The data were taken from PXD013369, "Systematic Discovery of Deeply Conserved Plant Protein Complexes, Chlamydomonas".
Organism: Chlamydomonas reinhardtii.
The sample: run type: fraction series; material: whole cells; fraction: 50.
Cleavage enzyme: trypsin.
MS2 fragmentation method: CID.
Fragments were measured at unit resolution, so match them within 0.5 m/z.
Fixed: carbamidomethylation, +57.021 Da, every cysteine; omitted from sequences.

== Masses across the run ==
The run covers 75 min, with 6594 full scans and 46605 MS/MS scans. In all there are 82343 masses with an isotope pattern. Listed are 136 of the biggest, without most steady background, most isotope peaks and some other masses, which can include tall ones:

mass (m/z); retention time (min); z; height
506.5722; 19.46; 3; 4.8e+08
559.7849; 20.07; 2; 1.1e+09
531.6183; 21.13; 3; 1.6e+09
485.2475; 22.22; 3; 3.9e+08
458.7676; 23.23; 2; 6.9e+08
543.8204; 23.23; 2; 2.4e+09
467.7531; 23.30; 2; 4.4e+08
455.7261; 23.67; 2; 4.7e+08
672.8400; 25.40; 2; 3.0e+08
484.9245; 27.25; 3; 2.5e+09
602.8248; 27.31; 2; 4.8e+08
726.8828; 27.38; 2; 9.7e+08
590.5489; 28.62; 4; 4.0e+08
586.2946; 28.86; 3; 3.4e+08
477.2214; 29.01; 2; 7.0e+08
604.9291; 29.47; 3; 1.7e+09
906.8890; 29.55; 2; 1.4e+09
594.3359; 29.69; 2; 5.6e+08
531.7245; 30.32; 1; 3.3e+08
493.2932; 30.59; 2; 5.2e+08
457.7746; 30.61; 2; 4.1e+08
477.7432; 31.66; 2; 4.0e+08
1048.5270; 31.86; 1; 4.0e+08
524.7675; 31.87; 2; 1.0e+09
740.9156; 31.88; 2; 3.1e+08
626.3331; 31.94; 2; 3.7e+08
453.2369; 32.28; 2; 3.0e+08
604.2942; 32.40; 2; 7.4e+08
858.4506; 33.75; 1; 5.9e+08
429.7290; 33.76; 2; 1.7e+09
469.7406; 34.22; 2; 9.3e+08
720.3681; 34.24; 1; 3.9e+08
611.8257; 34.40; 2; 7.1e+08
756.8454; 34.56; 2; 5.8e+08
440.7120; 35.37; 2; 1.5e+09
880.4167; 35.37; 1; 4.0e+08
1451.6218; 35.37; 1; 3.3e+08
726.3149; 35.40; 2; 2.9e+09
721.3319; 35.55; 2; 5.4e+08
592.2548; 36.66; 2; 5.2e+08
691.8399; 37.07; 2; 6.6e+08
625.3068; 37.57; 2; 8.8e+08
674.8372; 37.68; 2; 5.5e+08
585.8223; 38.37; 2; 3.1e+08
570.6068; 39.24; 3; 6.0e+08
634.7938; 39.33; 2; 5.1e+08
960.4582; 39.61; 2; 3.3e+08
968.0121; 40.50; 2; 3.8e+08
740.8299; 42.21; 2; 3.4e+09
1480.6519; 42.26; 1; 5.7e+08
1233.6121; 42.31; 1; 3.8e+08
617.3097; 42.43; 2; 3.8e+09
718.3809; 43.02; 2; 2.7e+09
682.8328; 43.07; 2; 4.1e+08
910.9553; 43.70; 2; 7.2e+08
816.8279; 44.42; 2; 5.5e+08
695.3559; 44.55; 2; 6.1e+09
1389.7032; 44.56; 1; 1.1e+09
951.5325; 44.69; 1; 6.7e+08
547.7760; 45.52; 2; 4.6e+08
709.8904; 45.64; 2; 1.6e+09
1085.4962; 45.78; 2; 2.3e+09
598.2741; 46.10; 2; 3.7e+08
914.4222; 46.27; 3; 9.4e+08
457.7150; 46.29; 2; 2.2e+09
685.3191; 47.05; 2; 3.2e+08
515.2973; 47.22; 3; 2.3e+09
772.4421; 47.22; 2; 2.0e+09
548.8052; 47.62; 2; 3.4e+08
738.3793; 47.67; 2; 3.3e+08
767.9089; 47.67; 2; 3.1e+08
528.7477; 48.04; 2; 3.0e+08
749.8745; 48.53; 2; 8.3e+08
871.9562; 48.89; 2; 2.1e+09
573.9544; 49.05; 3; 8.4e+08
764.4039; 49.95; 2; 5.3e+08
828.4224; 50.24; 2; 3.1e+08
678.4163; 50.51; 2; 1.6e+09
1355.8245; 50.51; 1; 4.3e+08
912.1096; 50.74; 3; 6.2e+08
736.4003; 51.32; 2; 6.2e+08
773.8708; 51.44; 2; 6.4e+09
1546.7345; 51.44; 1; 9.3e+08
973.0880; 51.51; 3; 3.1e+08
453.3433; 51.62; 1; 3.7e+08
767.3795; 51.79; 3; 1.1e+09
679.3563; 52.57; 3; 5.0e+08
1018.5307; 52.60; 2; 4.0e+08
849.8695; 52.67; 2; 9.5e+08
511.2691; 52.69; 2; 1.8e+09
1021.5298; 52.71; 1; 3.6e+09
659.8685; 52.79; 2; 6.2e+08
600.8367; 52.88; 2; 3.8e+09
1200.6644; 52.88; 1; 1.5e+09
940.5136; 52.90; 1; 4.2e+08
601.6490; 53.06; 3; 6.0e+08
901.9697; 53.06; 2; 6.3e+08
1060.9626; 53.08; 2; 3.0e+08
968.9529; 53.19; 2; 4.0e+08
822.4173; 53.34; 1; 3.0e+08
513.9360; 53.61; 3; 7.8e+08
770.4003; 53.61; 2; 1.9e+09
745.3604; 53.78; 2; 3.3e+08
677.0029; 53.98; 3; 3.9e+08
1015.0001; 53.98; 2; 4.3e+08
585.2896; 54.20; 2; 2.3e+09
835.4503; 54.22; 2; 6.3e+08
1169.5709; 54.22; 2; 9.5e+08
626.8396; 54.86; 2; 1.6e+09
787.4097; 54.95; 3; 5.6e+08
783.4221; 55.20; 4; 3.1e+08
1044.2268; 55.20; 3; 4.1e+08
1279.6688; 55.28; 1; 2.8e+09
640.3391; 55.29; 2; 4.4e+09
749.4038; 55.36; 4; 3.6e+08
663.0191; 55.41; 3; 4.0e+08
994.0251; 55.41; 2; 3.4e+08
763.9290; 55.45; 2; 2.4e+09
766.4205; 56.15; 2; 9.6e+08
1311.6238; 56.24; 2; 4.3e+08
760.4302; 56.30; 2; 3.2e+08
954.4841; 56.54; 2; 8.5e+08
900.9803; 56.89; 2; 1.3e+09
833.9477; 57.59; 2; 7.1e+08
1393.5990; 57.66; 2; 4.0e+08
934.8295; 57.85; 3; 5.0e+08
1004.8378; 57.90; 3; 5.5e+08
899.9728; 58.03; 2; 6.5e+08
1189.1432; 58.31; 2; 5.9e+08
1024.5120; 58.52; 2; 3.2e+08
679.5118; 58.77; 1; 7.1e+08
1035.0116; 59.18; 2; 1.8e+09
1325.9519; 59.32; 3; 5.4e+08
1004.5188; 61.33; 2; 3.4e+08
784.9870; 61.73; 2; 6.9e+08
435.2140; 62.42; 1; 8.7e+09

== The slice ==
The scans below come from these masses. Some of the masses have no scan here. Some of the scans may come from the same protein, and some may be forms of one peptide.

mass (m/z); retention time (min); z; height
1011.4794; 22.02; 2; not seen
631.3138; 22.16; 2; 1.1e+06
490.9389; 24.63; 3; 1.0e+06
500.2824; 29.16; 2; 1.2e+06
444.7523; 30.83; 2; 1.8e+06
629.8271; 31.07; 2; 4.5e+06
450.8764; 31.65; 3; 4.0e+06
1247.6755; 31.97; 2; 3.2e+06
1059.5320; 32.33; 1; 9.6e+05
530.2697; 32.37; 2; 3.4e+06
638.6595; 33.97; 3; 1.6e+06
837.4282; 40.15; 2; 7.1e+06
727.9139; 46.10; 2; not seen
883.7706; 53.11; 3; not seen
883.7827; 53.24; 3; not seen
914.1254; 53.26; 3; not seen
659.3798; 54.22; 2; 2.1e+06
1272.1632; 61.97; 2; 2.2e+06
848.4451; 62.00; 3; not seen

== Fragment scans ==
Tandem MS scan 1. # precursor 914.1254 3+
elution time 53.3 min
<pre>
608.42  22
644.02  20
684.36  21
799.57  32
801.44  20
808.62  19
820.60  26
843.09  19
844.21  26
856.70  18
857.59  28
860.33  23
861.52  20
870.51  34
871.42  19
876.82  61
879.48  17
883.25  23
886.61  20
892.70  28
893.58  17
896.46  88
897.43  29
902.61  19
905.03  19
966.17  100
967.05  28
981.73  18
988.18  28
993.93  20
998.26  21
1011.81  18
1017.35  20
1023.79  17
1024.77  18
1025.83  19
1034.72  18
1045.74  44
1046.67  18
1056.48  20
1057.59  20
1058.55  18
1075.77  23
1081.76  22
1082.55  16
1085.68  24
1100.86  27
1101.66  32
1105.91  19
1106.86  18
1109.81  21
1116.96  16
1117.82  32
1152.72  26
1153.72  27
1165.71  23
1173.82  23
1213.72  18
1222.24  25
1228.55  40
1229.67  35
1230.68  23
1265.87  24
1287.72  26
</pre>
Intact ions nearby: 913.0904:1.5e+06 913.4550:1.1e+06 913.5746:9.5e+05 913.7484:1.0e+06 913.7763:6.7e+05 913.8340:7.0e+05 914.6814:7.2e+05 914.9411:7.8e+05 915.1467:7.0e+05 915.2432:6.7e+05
Shortlist:
- LPALQQGAHGELLALGDWWEHNER | 0.99
Ion assignments: b12++ at 608.42, y5+ at 684.36, b17++ at 843.09, y6+ at 870.51, y6+ isotope at 871.42, y23+++ at 876.82, y16++ at 981.73, y18++ at 1045.74, y7+ at 1056.48, y19++ at 1109.81, y20++ at 1173.82, y9+ at 1228.55, y9+ isotope at 1229.67, y22++ at 1265.87

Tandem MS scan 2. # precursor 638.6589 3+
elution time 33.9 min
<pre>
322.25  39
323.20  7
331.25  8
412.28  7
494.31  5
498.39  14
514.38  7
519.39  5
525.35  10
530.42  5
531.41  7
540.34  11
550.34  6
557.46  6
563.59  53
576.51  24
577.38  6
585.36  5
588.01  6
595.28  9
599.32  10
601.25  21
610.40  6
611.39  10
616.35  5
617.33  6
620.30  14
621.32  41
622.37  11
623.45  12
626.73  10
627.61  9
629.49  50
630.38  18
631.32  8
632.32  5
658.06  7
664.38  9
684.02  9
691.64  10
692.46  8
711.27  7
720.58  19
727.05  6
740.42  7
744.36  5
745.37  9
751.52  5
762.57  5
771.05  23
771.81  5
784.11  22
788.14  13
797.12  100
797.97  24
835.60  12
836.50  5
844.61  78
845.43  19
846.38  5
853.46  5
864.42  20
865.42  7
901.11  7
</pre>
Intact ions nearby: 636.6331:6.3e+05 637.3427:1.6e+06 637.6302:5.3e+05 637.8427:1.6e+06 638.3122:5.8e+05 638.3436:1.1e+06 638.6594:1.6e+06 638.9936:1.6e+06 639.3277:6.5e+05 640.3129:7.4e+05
Shortlist:
- ILFTGHALSQTGGHGDFR | 0.99
Ion assignments: y2+ at 322.25, y4+ at 494.31, y10++ at 531.41, y16+++ at 563.59, b11-H2O++ at 576.51, b11++ at 585.36, y11++ at 588.01, y17+++ at 601.25, y12++ at 623.45, y14++ at 720.58, b7+ at 740.42, y7+ at 745.37, y15++ at 771.05, b16-H2O++ at 788.14, b16++ at 797.12, y16-H2O++ or b8-H2O+ at 835.60, y16++ at 844.61, b8+ at 853.46, y17++ at 901.11

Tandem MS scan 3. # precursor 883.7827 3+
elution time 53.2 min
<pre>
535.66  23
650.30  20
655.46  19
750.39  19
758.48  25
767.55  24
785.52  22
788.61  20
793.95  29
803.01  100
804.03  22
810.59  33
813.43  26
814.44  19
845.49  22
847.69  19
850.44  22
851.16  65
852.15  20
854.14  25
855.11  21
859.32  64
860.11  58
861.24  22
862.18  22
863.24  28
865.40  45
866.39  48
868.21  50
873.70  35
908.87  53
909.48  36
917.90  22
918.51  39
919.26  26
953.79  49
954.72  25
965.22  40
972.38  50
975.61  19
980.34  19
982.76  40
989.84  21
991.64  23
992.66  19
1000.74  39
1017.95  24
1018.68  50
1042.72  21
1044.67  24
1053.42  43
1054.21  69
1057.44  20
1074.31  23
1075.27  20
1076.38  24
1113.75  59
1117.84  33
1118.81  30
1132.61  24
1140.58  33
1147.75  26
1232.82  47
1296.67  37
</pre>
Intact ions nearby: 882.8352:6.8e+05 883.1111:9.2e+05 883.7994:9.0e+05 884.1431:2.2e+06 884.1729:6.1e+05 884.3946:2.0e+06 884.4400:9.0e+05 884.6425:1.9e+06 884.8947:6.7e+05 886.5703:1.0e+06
Shortlist:
- AIVEEAEAAGTYVCAHAYTPAAILR selected as M+2 | 0.35
Ion assignments: b8+ at 813.43, y15++ at 854.14, y17++ at 917.90, y18++ or b18++ at 953.79, y9+ at 975.61, y19++ at 1017.95, y20++ or b20++ at 1053.42

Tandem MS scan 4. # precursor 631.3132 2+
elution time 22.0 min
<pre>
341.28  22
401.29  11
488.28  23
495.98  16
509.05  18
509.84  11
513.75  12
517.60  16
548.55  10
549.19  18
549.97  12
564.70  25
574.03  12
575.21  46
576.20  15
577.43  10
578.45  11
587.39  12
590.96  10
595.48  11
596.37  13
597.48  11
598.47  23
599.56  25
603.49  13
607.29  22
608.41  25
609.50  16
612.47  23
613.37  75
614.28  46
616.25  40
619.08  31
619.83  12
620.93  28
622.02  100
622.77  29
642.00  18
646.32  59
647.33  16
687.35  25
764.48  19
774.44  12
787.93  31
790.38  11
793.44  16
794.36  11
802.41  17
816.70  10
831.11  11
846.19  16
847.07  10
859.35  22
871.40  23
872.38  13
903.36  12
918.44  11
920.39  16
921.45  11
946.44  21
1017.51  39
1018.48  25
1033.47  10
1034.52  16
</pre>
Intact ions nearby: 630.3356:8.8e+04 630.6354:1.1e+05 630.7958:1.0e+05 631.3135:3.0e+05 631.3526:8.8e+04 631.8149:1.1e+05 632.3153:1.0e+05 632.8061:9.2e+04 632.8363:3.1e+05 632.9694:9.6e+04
Shortlist:
- IMASGGVASPTDR | 0.99
Ion assignments: y4+ at 488.28, y5+ at 575.21, y5+ isotope at 576.20, b7+ at 616.25, parent-H2O++ at 622.02, y6+ at 646.32, y6+ isotope at 647.33, b8+ at 687.35, b9+ at 774.44, y8+ at 802.41, y9+ at 859.35, b10+ at 871.40, b10+ isotope at 872.38, y10+ at 946.44, y11+ at 1017.51, y11+ isotope at 1018.48

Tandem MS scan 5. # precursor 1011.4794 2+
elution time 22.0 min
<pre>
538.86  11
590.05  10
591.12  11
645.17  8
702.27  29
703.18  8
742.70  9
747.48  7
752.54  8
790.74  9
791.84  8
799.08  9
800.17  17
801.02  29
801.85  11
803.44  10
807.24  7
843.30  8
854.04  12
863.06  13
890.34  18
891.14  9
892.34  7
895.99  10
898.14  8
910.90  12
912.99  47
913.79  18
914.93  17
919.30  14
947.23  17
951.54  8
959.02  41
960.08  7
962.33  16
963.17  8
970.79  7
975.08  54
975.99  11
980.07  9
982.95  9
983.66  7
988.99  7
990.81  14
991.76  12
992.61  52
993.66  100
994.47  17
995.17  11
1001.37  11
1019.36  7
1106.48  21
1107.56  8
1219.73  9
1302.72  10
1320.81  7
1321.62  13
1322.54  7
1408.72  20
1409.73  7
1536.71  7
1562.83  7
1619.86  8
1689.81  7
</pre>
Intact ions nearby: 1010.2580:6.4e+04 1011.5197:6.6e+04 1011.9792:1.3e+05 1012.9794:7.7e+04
Shortlist:
- ALLSTQSSQSESTGGGAGGGGGR | 0.99
Ion assignments: y9+ at 645.17, y10+ at 702.27, y10+ isotope at 703.18, y11+ at 803.44, y20-H2O++ at 854.04, y20++ at 863.06, y12+ at 890.34, y13-H2O+ at 1001.37, y13+ at 1019.36, y14+ at 1106.48, y14+ isotope at 1107.56, b12+ at 1219.73, b13-H2O+ at 1302.72, b13+ at 1320.81, y16+ at 1321.62, y16+ isotope at 1322.54, y17+ at 1408.72, y17+ isotope at 1409.73, y18+ at 1536.71, b17+ at 1562.83

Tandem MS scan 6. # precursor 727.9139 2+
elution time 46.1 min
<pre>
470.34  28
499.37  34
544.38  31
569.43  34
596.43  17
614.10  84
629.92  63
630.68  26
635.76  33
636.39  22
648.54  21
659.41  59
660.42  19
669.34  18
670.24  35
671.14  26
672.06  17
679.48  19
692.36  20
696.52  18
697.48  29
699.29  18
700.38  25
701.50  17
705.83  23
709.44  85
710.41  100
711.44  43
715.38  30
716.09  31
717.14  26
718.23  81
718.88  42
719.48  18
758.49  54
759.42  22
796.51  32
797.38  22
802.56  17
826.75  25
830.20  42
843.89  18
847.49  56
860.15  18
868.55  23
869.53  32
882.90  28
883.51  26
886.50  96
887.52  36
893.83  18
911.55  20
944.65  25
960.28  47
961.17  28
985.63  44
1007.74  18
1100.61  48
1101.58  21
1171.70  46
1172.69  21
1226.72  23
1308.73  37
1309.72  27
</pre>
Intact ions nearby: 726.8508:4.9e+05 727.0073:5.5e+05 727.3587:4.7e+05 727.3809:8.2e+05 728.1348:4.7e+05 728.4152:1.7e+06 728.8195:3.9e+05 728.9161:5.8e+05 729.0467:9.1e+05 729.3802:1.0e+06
Shortlist:
- LAVADVQVDGQLVK | 0.99
Ion assignments: b5+ at 470.34, y5+ at 544.38, b6+ at 569.43, y6+ at 659.41, y6+ isotope at 660.42, b7-H2O+ at 679.48, b7+ at 697.48, parent-H2O++ at 718.88, y7+ at 758.49, y7+ isotope at 759.42, b8+ at 796.51, y8-H2O+ at 868.55, a9+ at 883.51, y8+ at 886.50, y8+ isotope at 887.52, b9+ at 911.55, y9+ at 985.63, y10+ at 1100.61, y10+ isotope at 1101.58, y11+ at 1171.70, y11+ isotope at 1172.69, b13+ at 1308.73, b13+ isotope at 1309.72

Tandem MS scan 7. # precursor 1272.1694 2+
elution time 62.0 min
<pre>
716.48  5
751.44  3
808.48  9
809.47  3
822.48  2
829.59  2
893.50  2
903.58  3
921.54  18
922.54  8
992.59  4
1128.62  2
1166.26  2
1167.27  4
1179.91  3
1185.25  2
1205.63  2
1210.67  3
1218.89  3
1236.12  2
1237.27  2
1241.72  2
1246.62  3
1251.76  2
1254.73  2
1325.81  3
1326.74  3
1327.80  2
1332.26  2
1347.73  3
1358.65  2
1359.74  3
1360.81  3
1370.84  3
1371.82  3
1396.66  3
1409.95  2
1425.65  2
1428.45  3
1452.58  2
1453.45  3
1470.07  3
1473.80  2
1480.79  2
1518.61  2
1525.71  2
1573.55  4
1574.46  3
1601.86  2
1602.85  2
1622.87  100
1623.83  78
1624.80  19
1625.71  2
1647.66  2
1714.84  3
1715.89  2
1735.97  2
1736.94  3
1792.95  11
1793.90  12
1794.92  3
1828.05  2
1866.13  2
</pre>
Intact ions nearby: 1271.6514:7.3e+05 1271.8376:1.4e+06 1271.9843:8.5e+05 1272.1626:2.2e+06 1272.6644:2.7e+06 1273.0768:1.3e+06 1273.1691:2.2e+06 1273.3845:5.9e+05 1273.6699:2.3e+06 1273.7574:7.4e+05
Shortlist:
- VIYDFIGIPEADFAYLSANVAVR | 0.90
Ion assignments: y7+ at 716.48, b6+ at 751.44, b7+ at 808.48, b7+ isotope at 809.47, y8+ at 829.59, a8+ at 893.50, b8-H2O+ at 903.58, b8+ at 921.54, b8+ isotope at 922.54, y9+ at 992.59, y21++ at 1166.26, y11+ at 1210.67, y12+ at 1325.81, y12+ isotope at 1326.74, b13+ at 1480.79, y14+ at 1525.71, y15+ at 1622.87, y15+ isotope at 1623.83, b15+ at 1714.84, b15+ isotope at 1715.89, y16+ at 1735.97, y17+ at 1792.95, y17+ isotope at 1793.90, b16+ at 1828.05

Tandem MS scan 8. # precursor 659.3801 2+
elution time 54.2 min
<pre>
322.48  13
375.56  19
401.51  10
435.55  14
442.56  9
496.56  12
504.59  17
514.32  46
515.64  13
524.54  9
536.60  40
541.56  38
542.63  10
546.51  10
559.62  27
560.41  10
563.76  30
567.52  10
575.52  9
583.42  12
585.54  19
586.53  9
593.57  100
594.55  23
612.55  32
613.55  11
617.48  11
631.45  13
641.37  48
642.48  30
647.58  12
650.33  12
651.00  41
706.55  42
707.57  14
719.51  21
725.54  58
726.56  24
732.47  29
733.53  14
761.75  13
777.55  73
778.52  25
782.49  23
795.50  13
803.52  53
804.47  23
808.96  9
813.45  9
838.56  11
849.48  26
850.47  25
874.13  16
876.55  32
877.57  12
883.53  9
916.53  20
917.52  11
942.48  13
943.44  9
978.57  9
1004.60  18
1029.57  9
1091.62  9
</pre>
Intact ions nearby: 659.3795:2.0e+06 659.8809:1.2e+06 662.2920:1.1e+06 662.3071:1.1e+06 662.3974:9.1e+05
Shortlist:
- AEIQVAIGTLFR | 0.99
Ion assignments: y2+ at 322.48, y3+ at 435.55, y4+ at 536.60, b5+ at 541.56, b5+ isotope at 542.63, y10++ at 559.62, y5+ at 593.57, y5+ isotope at 594.55, b6+ at 612.55, b6+ isotope at 613.55, y6+ at 706.55, b7+ at 725.54, b7+ isotope at 726.56, y7+ at 777.55, y7+ isotope at 778.52, b8+ at 782.49, y8+ at 876.55, y8+ isotope at 877.57, b9+ at 883.53, y9+ at 1004.60

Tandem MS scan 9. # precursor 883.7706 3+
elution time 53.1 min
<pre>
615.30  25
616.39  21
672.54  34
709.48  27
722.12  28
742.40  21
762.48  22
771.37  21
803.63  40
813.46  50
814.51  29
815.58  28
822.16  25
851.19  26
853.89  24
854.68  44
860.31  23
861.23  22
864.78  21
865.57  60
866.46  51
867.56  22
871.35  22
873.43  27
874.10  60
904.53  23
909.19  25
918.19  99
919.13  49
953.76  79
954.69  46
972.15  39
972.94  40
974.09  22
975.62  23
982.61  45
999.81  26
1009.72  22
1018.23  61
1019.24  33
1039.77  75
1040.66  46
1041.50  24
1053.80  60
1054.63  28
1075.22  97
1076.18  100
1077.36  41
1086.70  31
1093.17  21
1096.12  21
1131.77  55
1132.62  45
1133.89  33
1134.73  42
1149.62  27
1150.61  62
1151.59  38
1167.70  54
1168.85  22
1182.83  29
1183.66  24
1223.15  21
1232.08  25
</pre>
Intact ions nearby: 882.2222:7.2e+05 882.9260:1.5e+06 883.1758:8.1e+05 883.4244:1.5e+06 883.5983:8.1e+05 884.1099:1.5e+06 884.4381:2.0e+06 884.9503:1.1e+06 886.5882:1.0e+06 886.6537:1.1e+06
Shortlist:
- AIVEEAEAAGTYVCAHAYTPAAILR selected as M+2 | 0.90
Ion assignments: y12++ at 672.54, y13++ at 722.12, b7+ at 742.40, y14++ at 803.63, b8+ at 813.46, b8+ isotope at 814.51, y15++ at 853.89, y8+ at 904.53, y17++ at 918.19, y18++ or b18++ at 953.76, y9+ at 975.62, y19++ at 1018.23, y20++ at 1053.80, y22++ at 1182.83, y23++ at 1232.08

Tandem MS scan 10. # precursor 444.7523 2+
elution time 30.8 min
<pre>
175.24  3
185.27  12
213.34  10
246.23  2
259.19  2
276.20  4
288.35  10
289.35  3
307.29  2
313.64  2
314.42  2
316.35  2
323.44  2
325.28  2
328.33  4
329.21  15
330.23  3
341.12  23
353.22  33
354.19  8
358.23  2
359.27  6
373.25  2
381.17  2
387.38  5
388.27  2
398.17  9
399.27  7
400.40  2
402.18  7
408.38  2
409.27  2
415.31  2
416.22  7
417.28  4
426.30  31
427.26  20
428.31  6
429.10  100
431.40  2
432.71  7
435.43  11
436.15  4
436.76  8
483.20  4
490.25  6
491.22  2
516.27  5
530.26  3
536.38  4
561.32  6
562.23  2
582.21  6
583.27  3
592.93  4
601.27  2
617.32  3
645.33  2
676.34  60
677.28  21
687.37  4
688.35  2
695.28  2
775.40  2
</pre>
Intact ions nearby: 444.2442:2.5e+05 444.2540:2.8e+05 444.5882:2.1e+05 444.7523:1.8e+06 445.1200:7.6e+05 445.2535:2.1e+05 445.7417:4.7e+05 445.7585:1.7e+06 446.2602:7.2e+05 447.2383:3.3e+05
Shortlist:
- LVDAMIAR | 0.99
Ion assignments: y1+ at 175.24, a2+ at 185.27, b2+ at 213.34, b3+ at 328.33, y3+ at 359.27, b4-H2O+ at 381.17, b4+ at 399.27, b4+ isotope at 400.40, y4+ at 490.25, y4+ isotope at 491.22, b5+ at 530.26, y5+ at 561.32, y5+ isotope at 562.23, y6+ at 676.34, y6+ isotope at 677.28

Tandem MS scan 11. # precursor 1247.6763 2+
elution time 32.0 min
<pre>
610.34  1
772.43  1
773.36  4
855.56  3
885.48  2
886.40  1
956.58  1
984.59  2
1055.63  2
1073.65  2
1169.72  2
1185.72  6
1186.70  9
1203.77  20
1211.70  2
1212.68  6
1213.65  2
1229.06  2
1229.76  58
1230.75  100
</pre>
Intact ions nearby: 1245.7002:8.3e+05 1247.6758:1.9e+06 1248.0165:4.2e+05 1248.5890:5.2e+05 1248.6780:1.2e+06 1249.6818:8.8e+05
Shortlist: unassigned

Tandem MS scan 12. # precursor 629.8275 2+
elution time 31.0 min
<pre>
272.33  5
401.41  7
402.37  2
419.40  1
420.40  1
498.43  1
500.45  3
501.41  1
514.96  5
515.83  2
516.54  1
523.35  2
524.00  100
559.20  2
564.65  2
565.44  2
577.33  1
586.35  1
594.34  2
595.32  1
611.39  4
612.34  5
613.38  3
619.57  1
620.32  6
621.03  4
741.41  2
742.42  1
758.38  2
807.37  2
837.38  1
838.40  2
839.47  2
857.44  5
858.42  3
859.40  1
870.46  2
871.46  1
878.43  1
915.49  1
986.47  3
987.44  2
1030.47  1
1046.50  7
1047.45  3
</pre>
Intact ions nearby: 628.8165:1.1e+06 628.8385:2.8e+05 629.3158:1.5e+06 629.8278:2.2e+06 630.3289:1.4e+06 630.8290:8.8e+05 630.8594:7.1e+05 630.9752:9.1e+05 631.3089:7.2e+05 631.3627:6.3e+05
Shortlist:
- LVPAATEEICR | 0.85
Ion assignments: y9++ at 524.00, y4-H2O+ at 559.20, parent-H2O++ at 621.03, y9+ at 1046.50, y9+ isotope at 1047.45

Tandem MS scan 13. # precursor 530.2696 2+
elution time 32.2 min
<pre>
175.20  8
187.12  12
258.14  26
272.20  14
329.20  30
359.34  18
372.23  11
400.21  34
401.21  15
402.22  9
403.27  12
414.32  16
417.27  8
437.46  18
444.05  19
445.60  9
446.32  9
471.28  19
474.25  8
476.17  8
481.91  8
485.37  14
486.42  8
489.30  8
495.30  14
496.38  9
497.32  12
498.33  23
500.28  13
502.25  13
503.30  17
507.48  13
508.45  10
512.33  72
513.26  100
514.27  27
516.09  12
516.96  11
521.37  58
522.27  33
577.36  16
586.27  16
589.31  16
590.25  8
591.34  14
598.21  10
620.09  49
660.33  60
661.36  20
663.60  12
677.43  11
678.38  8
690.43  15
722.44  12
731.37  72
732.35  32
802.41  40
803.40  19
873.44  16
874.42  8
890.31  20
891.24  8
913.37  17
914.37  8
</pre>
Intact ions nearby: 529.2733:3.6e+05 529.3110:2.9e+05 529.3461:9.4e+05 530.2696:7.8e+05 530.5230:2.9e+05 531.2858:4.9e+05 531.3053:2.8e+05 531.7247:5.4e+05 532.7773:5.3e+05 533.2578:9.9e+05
Shortlist:
- DAAAAADDLVK | 0.99
Ion assignments: b2+ at 187.12, b3+ at 258.14, b4+ at 329.20, y3+ at 359.34, a5+ at 372.23, b5+ at 400.21, y9++ at 437.46, b6+ at 471.28, y4+ at 474.25, parent-H2O++ at 521.37, b7+ at 586.27, y5+ at 589.31, y5+ isotope at 590.25, y6+ at 660.33, y6+ isotope at 661.36, y7+ at 731.37, y7+ isotope at 732.35, y8+ at 802.41, y8+ isotope at 803.40, y9+ at 873.44, y9+ isotope at 874.42, b10+ at 913.37, b10+ isotope at 914.37

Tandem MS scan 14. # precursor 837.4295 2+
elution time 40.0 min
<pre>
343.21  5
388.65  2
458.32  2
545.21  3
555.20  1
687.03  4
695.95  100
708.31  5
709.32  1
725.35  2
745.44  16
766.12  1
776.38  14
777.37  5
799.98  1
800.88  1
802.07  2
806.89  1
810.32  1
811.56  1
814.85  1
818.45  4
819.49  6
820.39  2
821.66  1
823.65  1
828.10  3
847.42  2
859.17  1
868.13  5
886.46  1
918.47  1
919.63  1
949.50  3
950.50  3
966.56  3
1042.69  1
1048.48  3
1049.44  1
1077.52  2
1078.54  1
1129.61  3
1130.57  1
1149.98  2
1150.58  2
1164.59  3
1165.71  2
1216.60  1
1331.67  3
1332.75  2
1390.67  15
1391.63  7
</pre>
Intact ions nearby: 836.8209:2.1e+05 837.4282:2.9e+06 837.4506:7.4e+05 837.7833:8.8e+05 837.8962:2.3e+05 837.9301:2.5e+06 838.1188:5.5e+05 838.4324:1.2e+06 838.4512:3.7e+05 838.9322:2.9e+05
Shortlist:
- LAVPESQIQYSDPAR | 0.99
Ion assignments: y3+ at 343.21, y5+ at 545.21, y12-H2O++ at 687.03, y12++ at 695.95, y6+ at 708.31, y6+ isotope at 709.32, b7+ at 725.35, y13++ at 745.44, y7-H2O+ at 818.45, y7-NH3+ at 819.49, b9+ at 966.56, b10+ at 1129.61, b10+ isotope at 1130.57, y10+ at 1164.59, y10+ isotope at 1165.71, b11+ at 1216.60, b12+ at 1331.67, b12+ isotope at 1332.75, y12+ at 1390.67, y12+ isotope at 1391.63

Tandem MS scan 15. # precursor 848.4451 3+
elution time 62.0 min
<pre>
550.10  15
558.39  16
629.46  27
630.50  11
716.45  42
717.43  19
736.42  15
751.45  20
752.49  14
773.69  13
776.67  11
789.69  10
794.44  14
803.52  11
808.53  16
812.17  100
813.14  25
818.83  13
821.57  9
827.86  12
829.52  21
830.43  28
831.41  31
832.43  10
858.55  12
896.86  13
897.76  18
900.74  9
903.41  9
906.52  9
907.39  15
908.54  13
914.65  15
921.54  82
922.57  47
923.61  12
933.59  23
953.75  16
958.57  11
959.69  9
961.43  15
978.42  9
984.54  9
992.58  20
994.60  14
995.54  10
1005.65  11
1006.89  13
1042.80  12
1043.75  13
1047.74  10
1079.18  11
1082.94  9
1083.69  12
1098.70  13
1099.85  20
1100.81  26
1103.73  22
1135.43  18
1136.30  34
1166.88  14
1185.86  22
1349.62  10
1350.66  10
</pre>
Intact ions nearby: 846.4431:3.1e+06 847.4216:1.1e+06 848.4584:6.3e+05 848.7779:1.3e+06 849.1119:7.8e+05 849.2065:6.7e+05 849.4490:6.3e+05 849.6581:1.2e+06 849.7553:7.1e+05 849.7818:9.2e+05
Same neutral mass as scan 7, at another charge and at about the same time. The peaks in common include that scan's b6+, b7+, b8+, y7+, y8+ and y9+.
Shortlist:
- VIYDFIGIPEADFAYLSANVAVR | 0.90
Ion assignments: y5+ at 558.39, y6+ at 629.46, y6+ isotope at 630.50, y7+ at 716.45, y7+ isotope at 717.43, b6+ at 751.45, b14++ at 776.67, b7+ at 808.53, y15++ at 812.17, y8+ at 829.52, b16++ at 914.65, b8+ at 921.54, b8+ isotope at 922.57, y18++ at 953.75, y9+ at 992.58

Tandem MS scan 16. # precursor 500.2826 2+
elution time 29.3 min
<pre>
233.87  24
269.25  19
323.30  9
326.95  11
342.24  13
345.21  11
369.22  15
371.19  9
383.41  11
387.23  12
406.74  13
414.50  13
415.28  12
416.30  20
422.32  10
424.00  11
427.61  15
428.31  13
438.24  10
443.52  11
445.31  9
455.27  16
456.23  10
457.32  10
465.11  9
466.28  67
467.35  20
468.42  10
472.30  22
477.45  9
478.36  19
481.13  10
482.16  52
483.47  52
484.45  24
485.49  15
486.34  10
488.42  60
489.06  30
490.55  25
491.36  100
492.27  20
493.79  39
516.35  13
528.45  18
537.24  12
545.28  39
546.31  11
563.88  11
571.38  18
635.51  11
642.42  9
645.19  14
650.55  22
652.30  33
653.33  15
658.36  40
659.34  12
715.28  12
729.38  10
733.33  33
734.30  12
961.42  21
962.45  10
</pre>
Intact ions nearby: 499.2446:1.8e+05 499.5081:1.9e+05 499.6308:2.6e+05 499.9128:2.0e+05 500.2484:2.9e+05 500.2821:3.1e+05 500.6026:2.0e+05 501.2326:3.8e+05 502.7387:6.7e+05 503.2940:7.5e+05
Shortlist:
- VGNALEAGLR | 0.95
Ion assignments: b4+ at 342.24, y3+ at 345.21, y4+ at 416.30, y8++ at 422.32, b5-NH3+ at 438.24, b5+ at 455.27, parent-H2O++ at 491.36, y5+ at 545.28, y5+ isotope at 546.31, y6+ at 658.36, y6+ isotope at 659.34, y7+ at 729.38

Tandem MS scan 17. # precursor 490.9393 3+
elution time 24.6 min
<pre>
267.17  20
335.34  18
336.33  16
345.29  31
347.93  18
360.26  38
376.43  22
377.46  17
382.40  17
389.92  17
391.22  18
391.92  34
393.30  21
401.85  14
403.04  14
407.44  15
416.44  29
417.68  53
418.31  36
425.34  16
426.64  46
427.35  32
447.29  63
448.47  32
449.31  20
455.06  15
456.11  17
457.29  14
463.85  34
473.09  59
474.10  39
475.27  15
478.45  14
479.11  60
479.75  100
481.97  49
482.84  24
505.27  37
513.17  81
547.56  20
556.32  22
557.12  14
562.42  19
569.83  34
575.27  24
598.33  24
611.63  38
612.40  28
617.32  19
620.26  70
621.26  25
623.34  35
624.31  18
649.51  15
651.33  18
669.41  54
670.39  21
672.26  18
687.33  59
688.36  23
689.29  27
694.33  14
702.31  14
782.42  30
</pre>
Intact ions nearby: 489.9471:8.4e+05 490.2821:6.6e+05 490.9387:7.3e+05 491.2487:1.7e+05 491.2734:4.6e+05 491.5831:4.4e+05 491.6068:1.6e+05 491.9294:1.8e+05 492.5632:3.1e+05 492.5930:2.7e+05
Shortlist:
- KGEGIIALNQSANR | 0.99
Ion assignments: b7++ at 335.34, y3+ at 360.26, b8++ at 391.92, y7++ at 401.85, y4+ at 447.29, b10++ at 513.17, b11++ at 556.32, y5+ at 575.27, b6+ at 598.33, b7+ at 669.41, b7+ isotope at 670.39, y13++ or y6-NH3+ at 672.26, y6+ at 689.29, b8+ at 782.42

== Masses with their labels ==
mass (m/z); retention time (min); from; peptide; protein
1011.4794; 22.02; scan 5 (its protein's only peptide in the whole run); ALLSTQSSQSESTGGGAGGGGGR; Uncharacterized protein (A0A2K3E691) (rests on one peptide)
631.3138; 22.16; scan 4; IMASGGVASPTDR; Amidohydrolase-related domain-containing protein (A0A2K3E3L6)
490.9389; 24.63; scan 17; KGEGIIALNQSANR; Cytochrome P450 (A0A2K3E587)
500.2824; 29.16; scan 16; VGNALEAGLR; Amidohydrolase-related domain-containing protein (A0A2K3E3L6)
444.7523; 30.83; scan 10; LVDAMIAR; Cytochrome P450 (A0A2K3E587)
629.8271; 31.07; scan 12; LVPAATEEICR; Cytochrome P450 (A0A2K3E587)
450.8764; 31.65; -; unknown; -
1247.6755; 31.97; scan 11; unknown; -
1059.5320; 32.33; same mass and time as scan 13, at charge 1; DAAAAADDLVK; Cytochrome P450 (A0A2K3E587)
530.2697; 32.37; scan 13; DAAAAADDLVK; Cytochrome P450 (A0A2K3E587)
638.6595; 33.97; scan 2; ILFTGHALSQTGGHGDFR; Amidohydrolase-related domain-containing protein (A0A2K3E3L6)
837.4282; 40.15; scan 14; LAVPESQIQYSDPAR; Cytochrome P450 (A0A2K3E587)
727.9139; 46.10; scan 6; LAVADVQVDGQLVK; Cytochrome P450 (A0A2K3E587)
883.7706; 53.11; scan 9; AIVEEAEAAGTYVCAHAYTPAAILR selected as M+2; Amidohydrolase-related domain-containing protein (A0A2K3E3L6)
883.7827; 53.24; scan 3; AIVEEAEAAGTYVCAHAYTPAAILR selected as M+2 (only a guess); Amidohydrolase-related domain-containing protein (A0A2K3E3L6), if the peptide is right
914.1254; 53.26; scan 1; LPALQQGAHGELLALGDWWEHNER; Amidohydrolase-related domain-containing protein (A0A2K3E3L6)
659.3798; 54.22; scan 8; AEIQVAIGTLFR; Cytochrome P450 (A0A2K3E587)
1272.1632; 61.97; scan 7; VIYDFIGIPEADFAYLSANVAVR; Cytochrome P450 (A0A2K3E587)
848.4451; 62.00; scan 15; VIYDFIGIPEADFAYLSANVAVR; Cytochrome P450 (A0A2K3E587)

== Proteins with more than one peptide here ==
- Scans 1, 2, 4, 9 and 16: 5 peptides of Amidohydrolase-related domain-containing protein (CHLRE_02g147700v5, A0A2K3E3L6). These scans cover residues 281-298, 341-353, 366-390, 447-456 and 570-593 of its 598 residues. Scan 3 may belong here too.
- Scans 6, 7, 8, 10, 12, 13, 14, 15 and 17: 8 peptides of Cytochrome P450 (CHLRE_01g007950v5, A0A2K3E587). These scans cover residues 123-130, 148-170, 179-189, 269-279, 291-318, 357-368 and 375-389 of its 400 residues.